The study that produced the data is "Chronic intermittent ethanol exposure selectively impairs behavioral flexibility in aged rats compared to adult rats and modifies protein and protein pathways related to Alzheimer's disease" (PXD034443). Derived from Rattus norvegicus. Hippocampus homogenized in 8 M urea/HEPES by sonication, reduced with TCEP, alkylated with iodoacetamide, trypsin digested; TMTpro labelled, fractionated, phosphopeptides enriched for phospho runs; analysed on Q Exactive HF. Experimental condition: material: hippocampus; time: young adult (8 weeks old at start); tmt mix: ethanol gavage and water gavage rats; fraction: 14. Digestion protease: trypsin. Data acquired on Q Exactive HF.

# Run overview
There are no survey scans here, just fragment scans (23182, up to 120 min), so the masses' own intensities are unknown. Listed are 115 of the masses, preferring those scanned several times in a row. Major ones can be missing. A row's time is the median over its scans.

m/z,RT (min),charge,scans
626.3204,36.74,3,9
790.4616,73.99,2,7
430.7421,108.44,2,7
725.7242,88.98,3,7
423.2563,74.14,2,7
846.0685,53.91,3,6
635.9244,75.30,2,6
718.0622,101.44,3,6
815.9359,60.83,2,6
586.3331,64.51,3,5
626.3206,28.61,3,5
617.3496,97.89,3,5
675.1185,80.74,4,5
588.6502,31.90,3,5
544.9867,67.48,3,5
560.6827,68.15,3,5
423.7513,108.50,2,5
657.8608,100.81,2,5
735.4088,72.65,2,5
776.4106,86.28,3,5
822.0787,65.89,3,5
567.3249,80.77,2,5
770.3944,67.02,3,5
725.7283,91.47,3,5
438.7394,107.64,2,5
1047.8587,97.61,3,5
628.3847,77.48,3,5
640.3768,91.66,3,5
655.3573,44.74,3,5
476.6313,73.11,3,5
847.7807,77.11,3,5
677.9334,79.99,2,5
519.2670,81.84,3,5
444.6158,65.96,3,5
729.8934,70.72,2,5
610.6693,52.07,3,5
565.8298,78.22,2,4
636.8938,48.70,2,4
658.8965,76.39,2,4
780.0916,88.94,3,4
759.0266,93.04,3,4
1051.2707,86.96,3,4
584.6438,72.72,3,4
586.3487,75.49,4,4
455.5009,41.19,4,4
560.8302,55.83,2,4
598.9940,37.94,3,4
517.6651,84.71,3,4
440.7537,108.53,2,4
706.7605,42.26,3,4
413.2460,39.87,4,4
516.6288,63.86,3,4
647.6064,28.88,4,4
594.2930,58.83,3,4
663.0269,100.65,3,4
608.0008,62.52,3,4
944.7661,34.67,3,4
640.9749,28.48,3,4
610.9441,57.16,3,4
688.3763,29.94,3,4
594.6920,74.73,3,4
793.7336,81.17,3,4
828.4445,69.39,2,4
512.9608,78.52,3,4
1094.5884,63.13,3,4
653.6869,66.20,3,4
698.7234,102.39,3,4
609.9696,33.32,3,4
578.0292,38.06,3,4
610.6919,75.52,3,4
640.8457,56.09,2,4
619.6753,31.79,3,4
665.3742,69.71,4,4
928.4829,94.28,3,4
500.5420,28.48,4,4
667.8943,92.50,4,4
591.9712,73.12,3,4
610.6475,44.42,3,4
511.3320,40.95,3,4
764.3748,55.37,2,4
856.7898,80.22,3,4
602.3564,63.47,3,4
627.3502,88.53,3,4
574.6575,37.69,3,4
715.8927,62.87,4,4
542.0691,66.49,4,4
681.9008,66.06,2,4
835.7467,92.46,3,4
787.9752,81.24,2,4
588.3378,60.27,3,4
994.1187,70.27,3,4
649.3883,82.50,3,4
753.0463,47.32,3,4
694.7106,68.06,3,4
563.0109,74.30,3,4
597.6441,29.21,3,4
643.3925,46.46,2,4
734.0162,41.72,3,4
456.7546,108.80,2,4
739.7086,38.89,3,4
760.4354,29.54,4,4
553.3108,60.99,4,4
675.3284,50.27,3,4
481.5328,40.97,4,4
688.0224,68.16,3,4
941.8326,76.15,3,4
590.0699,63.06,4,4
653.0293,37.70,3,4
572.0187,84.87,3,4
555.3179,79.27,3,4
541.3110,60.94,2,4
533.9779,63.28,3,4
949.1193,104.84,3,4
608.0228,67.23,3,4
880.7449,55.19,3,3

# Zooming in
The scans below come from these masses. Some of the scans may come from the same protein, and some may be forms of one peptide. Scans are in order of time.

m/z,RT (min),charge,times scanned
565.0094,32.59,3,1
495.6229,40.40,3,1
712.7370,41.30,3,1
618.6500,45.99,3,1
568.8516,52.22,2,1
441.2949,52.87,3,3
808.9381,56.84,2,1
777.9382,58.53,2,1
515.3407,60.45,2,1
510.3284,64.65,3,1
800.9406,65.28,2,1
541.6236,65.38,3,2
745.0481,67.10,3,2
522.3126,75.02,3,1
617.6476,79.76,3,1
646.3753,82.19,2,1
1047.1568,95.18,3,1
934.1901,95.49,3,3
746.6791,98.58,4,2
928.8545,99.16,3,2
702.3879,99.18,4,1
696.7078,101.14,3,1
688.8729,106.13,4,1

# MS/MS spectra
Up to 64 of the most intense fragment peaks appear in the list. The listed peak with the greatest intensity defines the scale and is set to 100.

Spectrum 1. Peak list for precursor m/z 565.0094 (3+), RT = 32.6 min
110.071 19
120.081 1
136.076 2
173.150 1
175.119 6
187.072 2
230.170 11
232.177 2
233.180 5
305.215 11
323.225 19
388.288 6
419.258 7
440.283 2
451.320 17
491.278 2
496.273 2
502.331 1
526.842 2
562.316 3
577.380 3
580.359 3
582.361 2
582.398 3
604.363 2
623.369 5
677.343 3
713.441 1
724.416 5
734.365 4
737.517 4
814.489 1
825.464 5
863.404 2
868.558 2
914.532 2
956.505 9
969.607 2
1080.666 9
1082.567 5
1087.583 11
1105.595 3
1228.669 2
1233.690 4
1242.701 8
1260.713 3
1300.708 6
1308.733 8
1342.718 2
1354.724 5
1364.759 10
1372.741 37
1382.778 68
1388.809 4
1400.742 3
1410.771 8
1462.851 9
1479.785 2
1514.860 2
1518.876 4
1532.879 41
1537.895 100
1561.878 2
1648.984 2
Candidates:
#1 [TMTpro]-K[TMTpro]MTTGDK[TMTpro] [90%]
Source protein: Carbonic anhydrase 4 (Ca4, P48284)
Assignments: intact tag 305.215; y1 451.320; y3 623.369; y4 724.416; b1 737.517; y5 825.464; b2 868.558; y6 956.505; b3 969.607; b6 1242.701

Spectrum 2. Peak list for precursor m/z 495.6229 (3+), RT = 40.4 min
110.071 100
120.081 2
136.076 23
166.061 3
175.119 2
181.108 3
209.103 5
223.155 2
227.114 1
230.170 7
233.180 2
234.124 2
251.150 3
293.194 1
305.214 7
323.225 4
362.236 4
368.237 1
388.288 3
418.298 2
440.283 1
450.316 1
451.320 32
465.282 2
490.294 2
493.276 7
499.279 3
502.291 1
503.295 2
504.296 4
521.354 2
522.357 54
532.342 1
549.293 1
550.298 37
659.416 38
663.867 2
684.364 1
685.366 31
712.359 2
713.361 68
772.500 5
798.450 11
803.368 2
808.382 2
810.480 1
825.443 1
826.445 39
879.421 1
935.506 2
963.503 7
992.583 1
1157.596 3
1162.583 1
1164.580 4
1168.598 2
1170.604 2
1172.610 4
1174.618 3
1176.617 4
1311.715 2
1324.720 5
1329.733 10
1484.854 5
Candidates:
#1 [TMTpro]-GMGYLHAK[TMTpro] [99%]
Source protein: Kinase suppressor of ras 1 (Ksr1, A0A8I6AAT0)
Assignments: immonium H 110.071; immonium Y 136.076; internal HA-CO 181.108; internal HA 209.103; internal LH-CO 223.155; internal LH 251.150; intact tag 305.214; b1 362.236; y1 451.320; a2 465.282; b2 493.276; y2 522.357; b3 550.298; y3 659.416; a4 685.366; b4 713.361; y4 772.500; a5 798.450; b5 826.445; a6 935.506; b6 963.503; y6 992.583; prec 1484.854

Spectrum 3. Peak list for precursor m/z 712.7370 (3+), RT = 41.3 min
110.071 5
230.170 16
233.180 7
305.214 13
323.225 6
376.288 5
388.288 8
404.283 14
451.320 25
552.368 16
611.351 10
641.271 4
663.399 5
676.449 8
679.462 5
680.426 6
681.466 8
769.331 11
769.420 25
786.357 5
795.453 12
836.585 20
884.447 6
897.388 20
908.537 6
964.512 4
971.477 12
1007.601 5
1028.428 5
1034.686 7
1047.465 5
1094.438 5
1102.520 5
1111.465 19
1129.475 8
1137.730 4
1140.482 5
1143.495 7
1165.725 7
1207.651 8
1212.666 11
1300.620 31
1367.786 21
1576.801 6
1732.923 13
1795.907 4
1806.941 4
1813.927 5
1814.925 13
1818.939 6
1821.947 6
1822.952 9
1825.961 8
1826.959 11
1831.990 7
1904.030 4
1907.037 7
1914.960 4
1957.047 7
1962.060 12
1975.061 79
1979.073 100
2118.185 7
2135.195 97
Candidates:
#1 [TMTpro]-VK[TMTpro]PTMSDGTC[Carbamidomethyl]K[TMTpro] [99%]
Source protein: Glutamate receptor ionotropic, NMDA 1 (Grin1, P35439)
Assignments: intact tag 305.214; a1 376.288; b1 404.283; y1 451.320; y2 611.351; y4 769.420; b2 836.585; y5 884.447; y6 971.477; b4 1034.686; y7 1102.520; a5 1137.730; b5 1165.725; y9 1300.620; b7 1367.786; y10 1732.923

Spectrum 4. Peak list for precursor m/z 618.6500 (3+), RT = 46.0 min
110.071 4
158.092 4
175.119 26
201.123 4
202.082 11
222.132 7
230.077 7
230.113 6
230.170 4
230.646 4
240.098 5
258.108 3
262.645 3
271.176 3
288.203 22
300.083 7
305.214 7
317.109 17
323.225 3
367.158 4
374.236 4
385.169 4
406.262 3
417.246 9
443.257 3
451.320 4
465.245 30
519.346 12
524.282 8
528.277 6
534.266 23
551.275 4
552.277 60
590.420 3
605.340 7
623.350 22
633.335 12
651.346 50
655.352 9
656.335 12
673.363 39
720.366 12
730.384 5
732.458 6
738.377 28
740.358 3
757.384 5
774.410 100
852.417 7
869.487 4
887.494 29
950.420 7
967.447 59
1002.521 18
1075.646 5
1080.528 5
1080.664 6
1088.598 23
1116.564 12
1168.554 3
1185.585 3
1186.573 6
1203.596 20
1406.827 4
Candidates:
#1 [TMTpro]-C[Carbamidomethyl]SVSNDLTQQEIR [99%]
Source protein: Kinase suppressor of ras 1 (Ksr1, A0A8I6AAT0)
Assignments: y1-NH3 158.092; y1 175.119; internal SN 202.082; internal ND 230.077; internal TQ 230.113; internal QE-H2O 240.098; internal QE 258.108; y2-NH3 271.176; y2 288.203; intact tag 305.214; internal SND 317.109; y3 417.246; b1 465.245; a2 524.282; y4-NH3 528.277; b2-H2O 534.266; b2 552.277; a3 623.350; b3-H2O 633.335; b3 651.346; y5-H2O 655.352; y5-NH3 656.335; y5 673.363; b4-H2O 720.366; b4 738.377; y6-NH3 757.384; y6 774.410; b5 852.417; y7-H2O 869.487; y7 887.494; b6-NH3 950.420; b6 967.447; y8 1002.521; b7 1080.528; y9 1116.564; y10-H2O 1185.585; y10-NH3 1186.573; y10 1203.596

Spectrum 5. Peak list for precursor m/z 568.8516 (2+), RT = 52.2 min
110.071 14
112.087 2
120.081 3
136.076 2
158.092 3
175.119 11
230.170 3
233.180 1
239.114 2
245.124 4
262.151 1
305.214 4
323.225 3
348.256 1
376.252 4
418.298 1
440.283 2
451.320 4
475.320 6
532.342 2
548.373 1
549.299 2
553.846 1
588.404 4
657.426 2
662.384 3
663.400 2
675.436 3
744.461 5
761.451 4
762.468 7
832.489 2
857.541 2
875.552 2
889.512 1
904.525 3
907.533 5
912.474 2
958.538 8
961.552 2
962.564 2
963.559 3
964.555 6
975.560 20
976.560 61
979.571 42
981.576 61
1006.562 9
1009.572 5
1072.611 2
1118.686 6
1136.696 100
Candidates:
#1 [TMTpro]-AVLSSLSR [90%]
Source protein: HECT domain E3 ubiquitin protein ligase 4 (Hectd4, A0A8I5ZZM0)
Assignments: immonium R-NH3 112.087; y1-NH3 158.092; y1 175.119; y2-NH3 245.124; y2 262.151; intact tag 305.214; a1 348.256; b1 376.252; b2 475.320; y5 549.299; b3 588.404; b4-H2O 657.426; y6 662.384; b4 675.436; b5-H2O 744.461; y7 761.451; b5 762.468; b6-H2O 857.541; b6 875.552; prec 1136.696

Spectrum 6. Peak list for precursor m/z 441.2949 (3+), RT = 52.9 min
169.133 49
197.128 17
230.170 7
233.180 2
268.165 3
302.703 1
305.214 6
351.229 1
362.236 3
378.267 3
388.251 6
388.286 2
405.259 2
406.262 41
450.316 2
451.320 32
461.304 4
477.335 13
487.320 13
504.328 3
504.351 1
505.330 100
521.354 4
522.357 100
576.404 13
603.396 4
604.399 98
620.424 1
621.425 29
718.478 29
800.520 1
Candidates:
#1 [TMTpro]-TVVPVAK[TMTpro] [99%]
Source protein: Ketimine reductase mu-crystallin (Crym, Q9QYU4)
Assignments: internal VP-CO 169.133; internal VP 197.128; internal PVA 268.165; y3-NH3++ 302.703; intact tag 305.214; y4-NH3++ 351.229; a1 378.267; b1 406.262; y1 451.320; a2 477.335; b2-H2O 487.320; b2 505.330; y2 522.357; a3 576.404; b3 604.399; y3 621.425; y4 718.478; b5 800.520

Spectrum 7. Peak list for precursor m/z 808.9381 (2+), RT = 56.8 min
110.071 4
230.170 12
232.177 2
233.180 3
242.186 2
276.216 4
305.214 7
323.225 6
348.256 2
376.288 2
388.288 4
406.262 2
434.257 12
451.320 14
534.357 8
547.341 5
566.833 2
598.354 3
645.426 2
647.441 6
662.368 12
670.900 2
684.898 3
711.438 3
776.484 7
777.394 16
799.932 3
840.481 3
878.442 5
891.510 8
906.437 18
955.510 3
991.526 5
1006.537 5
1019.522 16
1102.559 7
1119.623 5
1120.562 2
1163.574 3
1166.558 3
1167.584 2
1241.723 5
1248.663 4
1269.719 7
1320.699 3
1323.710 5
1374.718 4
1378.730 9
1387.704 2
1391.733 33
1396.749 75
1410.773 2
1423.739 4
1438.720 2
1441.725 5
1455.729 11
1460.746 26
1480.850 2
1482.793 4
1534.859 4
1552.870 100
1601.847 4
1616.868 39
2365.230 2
Candidates:
#1 [TMTpro]-ELDDELM[Oxidation]K[TMTpro] [99%]
Source protein: Ketimine reductase mu-crystallin (Crym, Q9QYU4)
Assignments: intact tag 305.214; a1 406.262; b1 434.257; y1 451.320; y2-CH4SO 534.357; b2 547.341; y2 598.354; y3-CH4SO 647.441; b3 662.368; y3 711.438; y4-CH4SO 776.484; b4 777.394; prec-H2O++ 799.932; y4 840.481; a5 878.442; y5-CH4SO 891.510; b5 906.437; y5 955.510; a6 991.526; y6-CH4SO 1006.537; b6 1019.522; b7-CH4SO 1102.559; y7-CH4SO 1119.623; b7 1166.558; prec 1616.868

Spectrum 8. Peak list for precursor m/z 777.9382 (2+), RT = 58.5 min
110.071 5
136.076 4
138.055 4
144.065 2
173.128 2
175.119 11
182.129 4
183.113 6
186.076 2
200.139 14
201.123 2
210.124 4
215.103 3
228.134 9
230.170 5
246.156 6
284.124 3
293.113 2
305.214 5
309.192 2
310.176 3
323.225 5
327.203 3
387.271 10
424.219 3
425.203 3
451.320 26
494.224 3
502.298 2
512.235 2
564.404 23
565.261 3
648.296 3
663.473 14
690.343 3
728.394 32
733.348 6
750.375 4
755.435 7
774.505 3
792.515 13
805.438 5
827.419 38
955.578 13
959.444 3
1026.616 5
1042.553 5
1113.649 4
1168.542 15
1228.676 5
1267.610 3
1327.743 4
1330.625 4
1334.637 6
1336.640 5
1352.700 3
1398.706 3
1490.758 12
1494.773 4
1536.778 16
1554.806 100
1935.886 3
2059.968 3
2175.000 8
Candidates:
#1 QVVDSAYEVIK[TMTpro] [99%]
Source protein: L-lactate dehydrogenase A chain (Ldha, P04642)
Assignments: immonium Y 136.076; a2 200.139; b2-H2O 210.124; b2 228.134; intact tag 305.214; b3-H2O 309.192; b3-NH3 310.176; b3 327.203; b4-H2O 424.219; b4-NH3 425.203; y1 451.320; b5-NH3 512.235; y2 564.404; y3 663.473; y4-H2O 774.505; y4 792.515; y5 955.578; y6 1026.616; y7 1113.649; y8 1228.676; y9 1327.743

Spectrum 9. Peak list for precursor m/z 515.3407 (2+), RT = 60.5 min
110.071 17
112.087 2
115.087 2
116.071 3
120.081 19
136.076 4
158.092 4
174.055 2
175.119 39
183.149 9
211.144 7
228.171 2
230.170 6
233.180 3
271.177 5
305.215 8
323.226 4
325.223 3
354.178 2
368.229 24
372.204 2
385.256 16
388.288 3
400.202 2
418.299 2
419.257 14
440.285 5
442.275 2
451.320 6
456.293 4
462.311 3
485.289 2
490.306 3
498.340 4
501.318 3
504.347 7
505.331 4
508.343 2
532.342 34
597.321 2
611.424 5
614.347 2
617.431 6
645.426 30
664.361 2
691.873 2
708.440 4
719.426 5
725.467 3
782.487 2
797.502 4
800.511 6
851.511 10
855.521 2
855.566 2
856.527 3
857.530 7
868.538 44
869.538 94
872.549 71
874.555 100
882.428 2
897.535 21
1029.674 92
Candidates: no peptide assigned

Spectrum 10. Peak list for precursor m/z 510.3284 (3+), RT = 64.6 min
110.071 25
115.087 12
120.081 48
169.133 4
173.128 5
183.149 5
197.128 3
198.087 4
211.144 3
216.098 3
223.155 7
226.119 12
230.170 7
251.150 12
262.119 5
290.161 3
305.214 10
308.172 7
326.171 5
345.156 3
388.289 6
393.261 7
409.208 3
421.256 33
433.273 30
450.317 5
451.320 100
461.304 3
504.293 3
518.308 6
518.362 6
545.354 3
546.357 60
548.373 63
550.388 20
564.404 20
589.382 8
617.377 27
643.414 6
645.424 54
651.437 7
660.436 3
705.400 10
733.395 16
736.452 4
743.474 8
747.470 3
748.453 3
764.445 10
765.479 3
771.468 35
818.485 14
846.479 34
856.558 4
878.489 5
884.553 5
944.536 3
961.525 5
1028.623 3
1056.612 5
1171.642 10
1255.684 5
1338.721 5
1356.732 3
Candidates:
#1 [TMTpro]-QLPQLPPK[TMTpro] [99%]
Source protein: Regulating synaptic membrane exocytosis protein 2 (Rims2, Q9JIS1)
Assignments: internal LP-CO 183.149; internal LP 211.144; internal PQ 226.119; intact tag 305.214; b1 433.273; y1 451.320; a2 518.362; b2 546.357; y2 548.373; b3 643.414; y3 645.424; a4 743.474; b4 771.468; a5 856.558; b5 884.553

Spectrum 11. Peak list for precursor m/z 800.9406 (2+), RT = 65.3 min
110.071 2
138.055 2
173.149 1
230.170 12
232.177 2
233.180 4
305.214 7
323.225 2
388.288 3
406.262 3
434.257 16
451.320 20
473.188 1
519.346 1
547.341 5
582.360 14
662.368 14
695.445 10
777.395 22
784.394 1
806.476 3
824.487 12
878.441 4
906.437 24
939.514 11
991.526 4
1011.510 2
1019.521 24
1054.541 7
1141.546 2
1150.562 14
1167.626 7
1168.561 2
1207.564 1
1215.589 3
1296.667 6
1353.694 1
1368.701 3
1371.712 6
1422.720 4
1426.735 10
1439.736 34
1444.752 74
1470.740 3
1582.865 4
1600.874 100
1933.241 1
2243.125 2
Against scan 7, the neutral mass is about 15.99 Da lighter. The peaks in common include that scan's b1, b2, b3, b4, b5, b6 and y1. Shifted by that mass: that scan's b7 to 1150.562, y2 to 582.360, y3 to 695.445, y4 to 824.487, y5 to 939.514.
Candidates:
#1 [TMTpro]-ELDDELMK[TMTpro] [99%]
Source protein: Ketimine reductase mu-crystallin (Crym, Q9QYU4)
Assignments: intact tag 305.214; a1 406.262; b1 434.257; y1 451.320; internal LDDE 473.188; a2 519.346; b2 547.341; y2 582.360; b3 662.368; y3 695.445; b4 777.395; y4-H2O 806.476; y4 824.487; a5 878.441; b5 906.437; y5 939.514; a6 991.526; b6 1019.521; y6 1054.541; b7 1150.562; y7 1167.626; prec 1600.874

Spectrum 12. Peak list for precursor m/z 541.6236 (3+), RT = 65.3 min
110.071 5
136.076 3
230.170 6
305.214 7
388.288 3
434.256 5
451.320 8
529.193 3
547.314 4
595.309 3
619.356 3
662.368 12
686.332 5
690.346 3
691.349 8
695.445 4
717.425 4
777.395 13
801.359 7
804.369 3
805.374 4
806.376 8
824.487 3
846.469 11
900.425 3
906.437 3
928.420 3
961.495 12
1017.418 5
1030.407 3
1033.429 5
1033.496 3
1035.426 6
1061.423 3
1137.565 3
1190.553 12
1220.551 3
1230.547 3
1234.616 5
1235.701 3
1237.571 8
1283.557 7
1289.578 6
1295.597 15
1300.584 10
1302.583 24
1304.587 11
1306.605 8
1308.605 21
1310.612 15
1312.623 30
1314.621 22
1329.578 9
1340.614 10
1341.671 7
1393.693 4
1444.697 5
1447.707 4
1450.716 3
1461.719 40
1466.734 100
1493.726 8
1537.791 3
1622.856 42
Candidates:
#1 [TMTpro]-ELDDELMK[TMTpro] and a sodium ion in place of a proton (+21.982 Da), position not fixed by the fragments [40%]
#2 something unlisted [60%]
Source protein: Ketimine reductase mu-crystallin (Crym, Q9QYU4), if the peptide is right
Assignments: intact tag 305.214; b1 434.256; y1 451.320; y7++ 595.309; b3 662.368; y3 695.445; b4 777.395; y4 846.469; a5 900.425; b5 928.420; y5 961.495; prec 1622.856

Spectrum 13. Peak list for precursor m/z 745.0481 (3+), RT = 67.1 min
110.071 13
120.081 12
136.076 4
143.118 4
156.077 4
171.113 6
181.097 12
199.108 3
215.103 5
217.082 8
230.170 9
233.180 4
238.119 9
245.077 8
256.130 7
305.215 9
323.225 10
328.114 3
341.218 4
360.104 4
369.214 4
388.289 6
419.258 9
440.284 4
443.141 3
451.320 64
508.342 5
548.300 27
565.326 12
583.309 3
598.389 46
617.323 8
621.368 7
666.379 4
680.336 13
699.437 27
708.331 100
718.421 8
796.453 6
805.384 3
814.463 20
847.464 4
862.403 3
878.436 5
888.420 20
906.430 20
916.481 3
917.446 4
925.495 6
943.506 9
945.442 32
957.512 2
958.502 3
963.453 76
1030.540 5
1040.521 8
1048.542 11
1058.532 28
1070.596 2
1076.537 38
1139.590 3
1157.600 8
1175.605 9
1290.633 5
Candidates:
#1 [TMTpro]-NEC[Carbamidomethyl]PTGLVDEDTFK[TMTpro] [99%]
Source protein: Calsenilin (Kcnip3, Q9JM47)
Assignments: immonium F 120.081; internal GL-CO 143.118; internal GL 171.113; internal PT-H2O 181.097; internal PT 199.108; internal VD 215.103; internal DT 217.082; internal PTG-H2O 238.119; internal DE 245.077; internal PTG 256.130; intact tag 305.215; y3-H2O++ 341.218; internal DED 360.104; internal PTGL 369.214; b1 419.258; y1 451.320; b2 548.300; internal PTGLVD 583.309; y2 598.389; a3 680.336; y3 699.437; b3 708.331; y4-H2O 796.453; b4 805.384; y4 814.463; a5 878.436; b5-H2O 888.420; b5 906.430; y5-H2O 925.495; y5 943.506; b6-H2O 945.442; b6 963.453; y6-H2O 1040.521; a7 1048.542; y6 1058.532; b7 1076.537; y7-H2O 1139.590; y7 1157.600; b8 1175.605; b9 1290.633

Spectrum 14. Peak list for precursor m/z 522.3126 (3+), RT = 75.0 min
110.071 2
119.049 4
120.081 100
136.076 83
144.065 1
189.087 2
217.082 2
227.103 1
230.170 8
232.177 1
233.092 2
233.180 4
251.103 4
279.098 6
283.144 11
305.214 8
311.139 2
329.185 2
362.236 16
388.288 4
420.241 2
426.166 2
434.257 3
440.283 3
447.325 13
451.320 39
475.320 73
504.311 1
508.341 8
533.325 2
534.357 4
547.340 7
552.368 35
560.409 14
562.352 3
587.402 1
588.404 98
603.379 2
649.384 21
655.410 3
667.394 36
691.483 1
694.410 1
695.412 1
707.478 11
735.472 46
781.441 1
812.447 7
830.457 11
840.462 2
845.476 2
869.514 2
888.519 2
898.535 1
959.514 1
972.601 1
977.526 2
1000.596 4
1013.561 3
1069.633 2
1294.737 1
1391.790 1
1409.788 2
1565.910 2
Candidates:
#1 [TMTpro]-GLIFYDTK[TMTpro] [99%]
Source protein: HECT domain E3 ubiquitin protein ligase 4 (Hectd4, A0A8I5ZZM0)
Assignments: immonium F 120.081; immonium Y 136.076; internal DT-CO 189.087; internal DT 217.082; internal YD-CO 251.103; internal YD 279.098; internal FY-CO 283.144; intact tag 305.214; internal FY 311.139; b1 362.236; internal FYD 426.166; a2 447.325; y1 451.320; b2 475.320; y2-H2O 534.357; y2 552.368; a3 560.409; b3 588.404; y3-H2O 649.384; y3 667.394; a4 707.478; b4 735.472; y4-H2O 812.447; y4 830.457; b5 898.535; y5-H2O 959.514; y5 977.526; b6 1013.561

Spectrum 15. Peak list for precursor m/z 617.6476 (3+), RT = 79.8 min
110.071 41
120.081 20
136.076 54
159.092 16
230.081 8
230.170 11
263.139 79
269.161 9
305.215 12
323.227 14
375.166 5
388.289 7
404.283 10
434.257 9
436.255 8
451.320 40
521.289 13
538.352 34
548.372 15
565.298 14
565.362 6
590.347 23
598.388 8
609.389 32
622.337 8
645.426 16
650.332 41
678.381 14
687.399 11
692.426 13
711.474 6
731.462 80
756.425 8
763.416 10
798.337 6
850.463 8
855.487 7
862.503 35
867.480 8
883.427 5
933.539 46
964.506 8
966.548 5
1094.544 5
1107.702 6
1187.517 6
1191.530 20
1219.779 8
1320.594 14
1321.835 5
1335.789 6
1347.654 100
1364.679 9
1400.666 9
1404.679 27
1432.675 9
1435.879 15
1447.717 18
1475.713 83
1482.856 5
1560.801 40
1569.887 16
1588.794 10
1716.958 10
Candidates:
#1 [TMTpro]-EMIPGRDEDQLPF [99%]
Source protein: Kinase suppressor of ras 1 (Ksr1, A0A8I6AAT0)
Assignments: immonium F 120.081; y2 263.139; intact tag 305.215; b1 434.257; b2 565.298; b3 678.381; b9 1347.654; a10 1447.717; b10 1475.713; a11 1560.801; b11 1588.794

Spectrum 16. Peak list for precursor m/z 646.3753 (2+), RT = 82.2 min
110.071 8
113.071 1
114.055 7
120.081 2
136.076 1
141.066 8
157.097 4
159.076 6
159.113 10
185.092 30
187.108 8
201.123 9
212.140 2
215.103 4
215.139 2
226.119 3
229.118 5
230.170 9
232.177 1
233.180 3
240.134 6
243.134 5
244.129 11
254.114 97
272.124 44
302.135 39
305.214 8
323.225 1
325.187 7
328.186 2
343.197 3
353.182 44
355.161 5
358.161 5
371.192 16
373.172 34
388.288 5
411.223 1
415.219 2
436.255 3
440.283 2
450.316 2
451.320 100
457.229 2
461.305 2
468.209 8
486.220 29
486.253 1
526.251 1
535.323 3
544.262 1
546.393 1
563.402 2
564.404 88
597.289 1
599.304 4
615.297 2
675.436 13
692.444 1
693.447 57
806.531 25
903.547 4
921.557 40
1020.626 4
Candidates:
#1 [Acetyl]-AASVDLELK[TMTpro] [99%]
Source protein: Prefoldin subunit 1 (Pfdn1, A0A8I6A4I0)
Assignments: b1 114.055; internal AS-H2O 141.066; a2 157.097; internal AS 159.076; internal SV-CO 159.113; b2 185.092; internal SV 187.108; internal DL-CO 201.123; internal VD 215.103; internal LE-CO 215.139; internal DL 229.118; internal LE 243.134; a3 244.129; b3-H2O 254.114; b3 272.124; internal SVD 302.135; intact tag 305.214; internal VDL 328.186; a4 343.197; b4-H2O 353.182; internal DLE 358.161; b4 371.192; internal ASVD 373.172; internal SVDL 415.219; y1 451.320; internal VDLE 457.229; b5-H2O 468.209; b5 486.220; y2-H2O 546.393; y2 564.404; b6 599.304; y3-H2O 675.436; y3 693.447; y4 806.531; y5-H2O 903.547; y5 921.557; y6 1020.626

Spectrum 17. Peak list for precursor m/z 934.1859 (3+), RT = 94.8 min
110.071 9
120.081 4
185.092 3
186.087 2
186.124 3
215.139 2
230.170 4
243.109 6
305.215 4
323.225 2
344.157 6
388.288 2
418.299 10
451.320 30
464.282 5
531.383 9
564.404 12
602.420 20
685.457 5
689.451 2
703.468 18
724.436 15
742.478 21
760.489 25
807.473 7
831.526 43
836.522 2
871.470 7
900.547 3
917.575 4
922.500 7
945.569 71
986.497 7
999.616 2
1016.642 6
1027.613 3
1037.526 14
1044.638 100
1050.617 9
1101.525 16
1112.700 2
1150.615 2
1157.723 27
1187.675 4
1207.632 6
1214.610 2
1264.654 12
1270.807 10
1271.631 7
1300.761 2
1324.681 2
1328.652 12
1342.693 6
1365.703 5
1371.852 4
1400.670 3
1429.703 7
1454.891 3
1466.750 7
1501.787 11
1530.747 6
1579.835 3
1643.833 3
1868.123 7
Candidates:
#1 [TMTpro]-ILATGANVILTTGGIDDM[Oxidation]C[Carbamidomethyl]LK[TMTpro] [99%]
Source protein: T-complex protein 1 subunit alpha (Tcp1, P28480)
Assignments: internal AN 186.087; internal LT 215.139; internal GAN 243.109; intact tag 305.215; internal TGAN 344.157; b1 418.299; y1 451.320; b2 531.383; y2 564.404; b3 602.420; b4-H2O 685.457; b4 703.468; y3 724.436; b5-H2O 742.478; b5 760.489; y4-CH4SO 807.473; b6 831.526; y4 871.470; a7 917.575; y5-CH4SO 922.500; b7 945.569; y5 986.497; a8 1016.642; b8-NH3 1027.613; y6-CH4SO 1037.526; b8 1044.638; y6 1101.525; y7-CH4SO 1150.615; b9 1157.723; y8-CH4SO 1207.632; y7 1214.610; y9-CH4SO 1264.654; b10 1270.807; y8 1271.631; y9 1328.652; y10-CH4SO 1365.703; b11 1371.852; y10 1429.703; b12-H2O 1454.891; y11-CH4SO 1466.750; y11 1530.747; y12-CH4SO 1579.835; y12 1643.833

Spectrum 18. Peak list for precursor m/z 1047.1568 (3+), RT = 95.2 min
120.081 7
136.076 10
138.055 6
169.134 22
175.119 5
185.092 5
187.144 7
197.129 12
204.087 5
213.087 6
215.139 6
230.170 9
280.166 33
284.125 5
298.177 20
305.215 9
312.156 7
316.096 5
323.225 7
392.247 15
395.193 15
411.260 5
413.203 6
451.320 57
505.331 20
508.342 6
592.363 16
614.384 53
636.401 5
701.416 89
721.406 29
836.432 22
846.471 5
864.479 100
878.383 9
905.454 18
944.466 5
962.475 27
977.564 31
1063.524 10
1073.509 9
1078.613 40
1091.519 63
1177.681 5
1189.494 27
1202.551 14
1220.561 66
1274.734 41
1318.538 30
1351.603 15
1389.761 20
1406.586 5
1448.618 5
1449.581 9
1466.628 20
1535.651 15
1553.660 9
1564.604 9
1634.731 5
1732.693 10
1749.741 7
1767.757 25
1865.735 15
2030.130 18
Candidates:
#1 [TMTpro]-SLSEDS[Phospho]GEEMDSVDPVTLYSYK[TMTpro] [99%]
Source protein: Inter-alpha-trypsin inhibitor heavy chain 2 (Itih2, A0A8I5ZVC4)
Assignments: immonium Y 136.076; internal PV-CO 169.134; internal DP-CO 185.092; internal TL-CO 187.144; internal PV 197.129; internal DP 213.087; internal TL 215.139; internal PVT-H2O 280.166; internal PVT 298.177; intact tag 305.215; internal VDP 312.156; b1 392.247; internal PVTL 411.260; internal DPVT 413.203; y1 451.320; b2 505.331; b3 592.363; y2 614.384; y3 701.416; b4 721.406; b5 836.432; y4-H2O 846.471; y4 864.479; b6-H3PO4 905.454; b7-H3PO4 962.475; y5 977.564; y6 1078.613; b8-H3PO4 1091.519; y7 1177.681; b8 1189.494; b9-H3PO4 1220.561; y8 1274.734; b9 1318.538; b10-H3PO4 1351.603; y9 1389.761; b10 1449.581; b11-H3PO4 1466.628; b12-H3PO4 1553.660; b11 1564.604; b13-H2O 1732.693; b14-H3PO4 1767.757; b14 1865.735

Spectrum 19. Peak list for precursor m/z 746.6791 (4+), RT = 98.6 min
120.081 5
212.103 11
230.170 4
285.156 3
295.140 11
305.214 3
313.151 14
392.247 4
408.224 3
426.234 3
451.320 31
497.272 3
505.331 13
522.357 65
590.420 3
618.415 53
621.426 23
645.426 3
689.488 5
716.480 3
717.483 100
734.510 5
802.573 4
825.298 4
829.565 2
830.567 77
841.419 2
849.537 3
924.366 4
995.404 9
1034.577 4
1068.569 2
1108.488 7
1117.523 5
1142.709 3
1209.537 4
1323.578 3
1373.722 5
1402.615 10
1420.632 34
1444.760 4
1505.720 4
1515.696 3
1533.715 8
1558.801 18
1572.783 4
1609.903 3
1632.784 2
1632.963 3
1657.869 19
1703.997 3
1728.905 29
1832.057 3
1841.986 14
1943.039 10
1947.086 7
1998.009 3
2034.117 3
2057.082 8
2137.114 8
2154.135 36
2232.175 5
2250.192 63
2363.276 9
Candidates: none found

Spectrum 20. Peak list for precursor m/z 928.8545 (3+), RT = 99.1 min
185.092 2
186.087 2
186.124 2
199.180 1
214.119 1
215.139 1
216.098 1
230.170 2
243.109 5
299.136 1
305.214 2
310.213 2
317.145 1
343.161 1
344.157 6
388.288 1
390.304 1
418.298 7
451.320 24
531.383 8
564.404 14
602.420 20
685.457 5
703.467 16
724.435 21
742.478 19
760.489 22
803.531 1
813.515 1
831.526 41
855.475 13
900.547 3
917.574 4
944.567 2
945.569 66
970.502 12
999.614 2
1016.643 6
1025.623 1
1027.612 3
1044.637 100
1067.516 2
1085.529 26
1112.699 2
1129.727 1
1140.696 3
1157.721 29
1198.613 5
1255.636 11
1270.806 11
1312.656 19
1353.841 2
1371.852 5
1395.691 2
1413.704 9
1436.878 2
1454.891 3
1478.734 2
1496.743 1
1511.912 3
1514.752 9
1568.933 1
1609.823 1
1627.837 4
Compared with scan 17, this peptide measures about 15.99 Da lighter. Shared peaks include scan 17's b7, b8, b9, b10, b11, y1, y2 and y3. Moved by the same mass: that scan's y4 to 855.475, y5 to 970.502, y6 to 1085.529, y7 to 1198.613, y8 to 1255.636.
Candidates:
#1 [TMTpro]-ILATGANVILTTGGIDDMC[Carbamidomethyl]LK[TMTpro] [99%]
Source protein: T-complex protein 1 subunit alpha (Tcp1, P28480)
Assignments: internal AN 186.087; internal NV-CO 186.124; internal NV 214.119; internal LT 215.139; internal TGG 216.098; internal GAN 243.109; intact tag 305.214; internal TTGG 317.145; internal GGID 343.161; internal TGAN 344.157; a1 390.304; b1 418.298; y1 451.320; b2 531.383; y2 564.404; b3 602.420; b4-H2O 685.457; b4 703.467; y3 724.435; b5-H2O 742.478; b5 760.489; a6 803.531; b6-H2O 813.515; b6 831.526; y4 855.475; a7 917.574; b7 945.569; y5 970.502; a8 1016.643; b8-NH3 1027.612; b8 1044.637; y6-H2O 1067.516; y6 1085.529; a9 1129.727; b9-NH3 1140.696; b9 1157.721; y7 1198.613; y8 1255.636; b10 1270.806; y9 1312.656; b11-H2O 1353.841; b11 1371.852; y10-H2O 1395.691; y10 1413.704; b12-H2O 1454.891; y11-H2O 1496.743; b13-H2O 1511.912; y11 1514.752; b14-H2O 1568.933; y12-H2O 1609.823; y12 1627.837

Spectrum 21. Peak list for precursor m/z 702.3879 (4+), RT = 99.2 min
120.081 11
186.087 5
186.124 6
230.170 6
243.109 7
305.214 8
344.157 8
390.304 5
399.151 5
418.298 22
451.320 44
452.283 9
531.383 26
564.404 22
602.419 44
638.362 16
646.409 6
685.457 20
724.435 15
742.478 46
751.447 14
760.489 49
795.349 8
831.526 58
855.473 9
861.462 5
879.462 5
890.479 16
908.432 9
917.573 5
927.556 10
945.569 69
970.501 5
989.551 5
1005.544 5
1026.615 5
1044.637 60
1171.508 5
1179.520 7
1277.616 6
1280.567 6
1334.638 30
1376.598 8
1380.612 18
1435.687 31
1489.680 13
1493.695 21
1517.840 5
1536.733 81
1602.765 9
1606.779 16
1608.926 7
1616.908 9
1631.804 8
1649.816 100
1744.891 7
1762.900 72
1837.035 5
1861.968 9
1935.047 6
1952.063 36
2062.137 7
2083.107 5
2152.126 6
Relative to scan 20, this peptide measures about 21.98 Da heavier. The peaks in common include that scan's b6, b7, b8, y1, y2, y3, y4 and y5. Shifted by that mass: that scan's y8 to 1277.616, y9 to 1334.638, y10 to 1435.687, y11 to 1536.733, y12 to 1649.816.
Candidates:
#1 [TMTpro]-ILATGANVILTTGGIDDMC[Carbamidomethyl]LK[TMTpro] and a sodium ion in place of a proton (+21.982 Da), position not fixed by the fragments [90%]
Source protein: T-complex protein 1 subunit alpha (Tcp1, P28480)
Assignments: internal AN 186.087; internal GAN 243.109; intact tag 305.214; internal TGAN 344.157; a1 390.304; b1 418.298; y1 451.320; b2 531.383; y2 564.404; b3 602.419; b4-H2O 685.457; y3 724.435; b5-H2O 742.478; b5 760.489; b6 831.526; y4 855.473; a7 917.573; b7-H2O 927.556; b7 945.569; y5 970.501; b8 1044.637; y8 1277.616; y9 1334.638; y10 1435.687; y11 1536.733; y12-H2O 1631.804; y12 1649.816; y13-H2O 1744.891; y13 1762.900; b16 1837.035; y14 1861.968; b17-NH3 1935.047; b17 1952.063; b18 2083.107

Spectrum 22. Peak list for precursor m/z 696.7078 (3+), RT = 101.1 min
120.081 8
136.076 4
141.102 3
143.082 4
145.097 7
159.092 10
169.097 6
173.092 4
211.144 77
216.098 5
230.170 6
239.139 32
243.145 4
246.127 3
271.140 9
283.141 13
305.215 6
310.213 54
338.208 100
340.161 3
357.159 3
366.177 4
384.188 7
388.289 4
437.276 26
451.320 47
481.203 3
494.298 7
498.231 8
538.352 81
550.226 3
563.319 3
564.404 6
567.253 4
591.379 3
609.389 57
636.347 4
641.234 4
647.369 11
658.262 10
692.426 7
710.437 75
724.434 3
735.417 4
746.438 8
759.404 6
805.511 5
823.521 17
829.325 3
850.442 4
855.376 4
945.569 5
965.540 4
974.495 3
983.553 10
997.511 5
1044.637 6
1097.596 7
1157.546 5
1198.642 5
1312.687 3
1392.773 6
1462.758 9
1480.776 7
Candidates: unidentified
Several fragments fit a peptide of similar m/z: [TMTpro]-NLDVWC[Carbamidomethyl]FDVFSLNR (3+), giving y5 636.347; b3 647.369; y6 735.417; b4 746.438; y7 850.442; y8 997.511; y9 1157.546

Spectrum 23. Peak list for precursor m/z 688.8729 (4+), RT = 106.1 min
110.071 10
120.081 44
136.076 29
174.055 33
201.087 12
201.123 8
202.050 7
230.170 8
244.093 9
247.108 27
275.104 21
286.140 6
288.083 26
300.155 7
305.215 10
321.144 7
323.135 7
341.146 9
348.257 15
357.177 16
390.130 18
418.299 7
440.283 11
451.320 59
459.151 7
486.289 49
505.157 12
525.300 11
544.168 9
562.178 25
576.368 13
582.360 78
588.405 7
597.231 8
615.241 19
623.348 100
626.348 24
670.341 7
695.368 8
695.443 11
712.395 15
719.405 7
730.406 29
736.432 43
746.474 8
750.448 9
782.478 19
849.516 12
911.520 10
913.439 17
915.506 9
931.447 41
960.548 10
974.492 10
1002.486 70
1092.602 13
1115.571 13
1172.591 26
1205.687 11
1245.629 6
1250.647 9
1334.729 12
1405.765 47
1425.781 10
Candidates:
#1 [TMTpro]-GYTSW[Dioxidation]AIGLSVADLAESIMK[TMTpro] [90%]
Source protein: L-lactate dehydrogenase A chain (Ldha, P04642)
Assignments: immonium Y 136.076; internal VAD 286.140; internal ADL 300.155; intact tag 305.215; y1 451.320; b2 525.300; y2 582.360; b3 626.348; b4-H2O 695.368; y3 695.443; y4 782.478; y5 911.520; b5-H2O 913.439; b5 931.447; a6 974.492; b6 1002.486; b7 1115.571; b8 1172.591

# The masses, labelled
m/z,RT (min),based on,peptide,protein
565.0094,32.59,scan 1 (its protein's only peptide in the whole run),[TMTpro]-K[TMTpro]MTTGDK[TMTpro],Ca4 (rests on one peptide)
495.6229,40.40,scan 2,[TMTpro]-GMGYLHAK[TMTpro],Ksr1
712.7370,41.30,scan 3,[TMTpro]-VK[TMTpro]PTMSDGTC[Carbamidomethyl]K[TMTpro],Grin1
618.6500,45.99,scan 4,[TMTpro]-C[Carbamidomethyl]SVSNDLTQQEIR,Ksr1
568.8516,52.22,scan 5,[TMTpro]-AVLSSLSR,Hectd4
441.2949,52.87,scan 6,[TMTpro]-TVVPVAK[TMTpro],Crym
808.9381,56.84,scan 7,[TMTpro]-ELDDELM[Oxidation]K[TMTpro],Crym
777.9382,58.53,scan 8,QVVDSAYEVIK[TMTpro],Ldha
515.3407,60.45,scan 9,no label,-
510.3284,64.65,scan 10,[TMTpro]-QLPQLPPK[TMTpro],Rims2
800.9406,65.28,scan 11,[TMTpro]-ELDDELMK[TMTpro],Crym
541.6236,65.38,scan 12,"[TMTpro]-ELDDELMK[TMTpro] plus a sodium ion in place of a proton (+21.982 Da), site not determined (only a guess)","Crym, if the peptide is right"
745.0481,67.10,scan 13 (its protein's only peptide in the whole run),[TMTpro]-NEC[Carbamidomethyl]PTGLVDEDTFK[TMTpro],Kcnip3 (rests on one peptide)
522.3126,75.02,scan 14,[TMTpro]-GLIFYDTK[TMTpro],Hectd4
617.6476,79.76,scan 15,[TMTpro]-EMIPGRDEDQLPF,Ksr1
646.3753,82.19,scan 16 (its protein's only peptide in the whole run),[Acetyl]-AASVDLELK[TMTpro],Pfdn1 (rests on one peptide)
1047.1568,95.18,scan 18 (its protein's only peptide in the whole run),[TMTpro]-SLSEDS[Phospho]GEEMDSVDPVTLYSYK[TMTpro],Itih2 (rests on one peptide)
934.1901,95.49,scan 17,[TMTpro]-ILATGANVILTTGGIDDM[Oxidation]C[Carbamidomethyl]LK[TMTpro],Tcp1
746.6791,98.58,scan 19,no label,-
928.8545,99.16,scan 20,[TMTpro]-ILATGANVILTTGGIDDMC[Carbamidomethyl]LK[TMTpro],Tcp1
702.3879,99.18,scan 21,[TMTpro]-ILATGANVILTTGGIDDMC[Carbamidomethyl]LK[TMTpro] with a sodium ion in place of a proton (+21.982 Da) (unlocalised),Tcp1
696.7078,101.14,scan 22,no label,-
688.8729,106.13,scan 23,[TMTpro]-GYTSW[Dioxidation]AIGLSVADLAESIMK[TMTpro],Ldha

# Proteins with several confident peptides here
- Scans 2, 4 and 15: 3 peptides of Kinase suppressor of ras 1 (Ksr1, A0A8I6AAT0). These scans cover residues 62-74, 685-692 and 751-763 of its 915 residues.
- Scans 5 and 14: 2 peptides of HECT domain E3 ubiquitin protein ligase 4 (Hectd4, A0A8I5ZZM0). These scans cover residues 3871-3878 and 4067-4074 of its 4506 residues.
- Scans 6, 7 and 11: 2 peptides of Ketimine reductase mu-crystallin (Crym, Q9QYU4). These scans cover residues 48-54 and 234-241 of its 313 residues. Scan 12 may belong here too.
- Scans 8 and 23: 2 peptides of L-lactate dehydrogenase A chain (Ldha, P04642). These scans cover residues 233-243 and 246-265 of its 332 residues.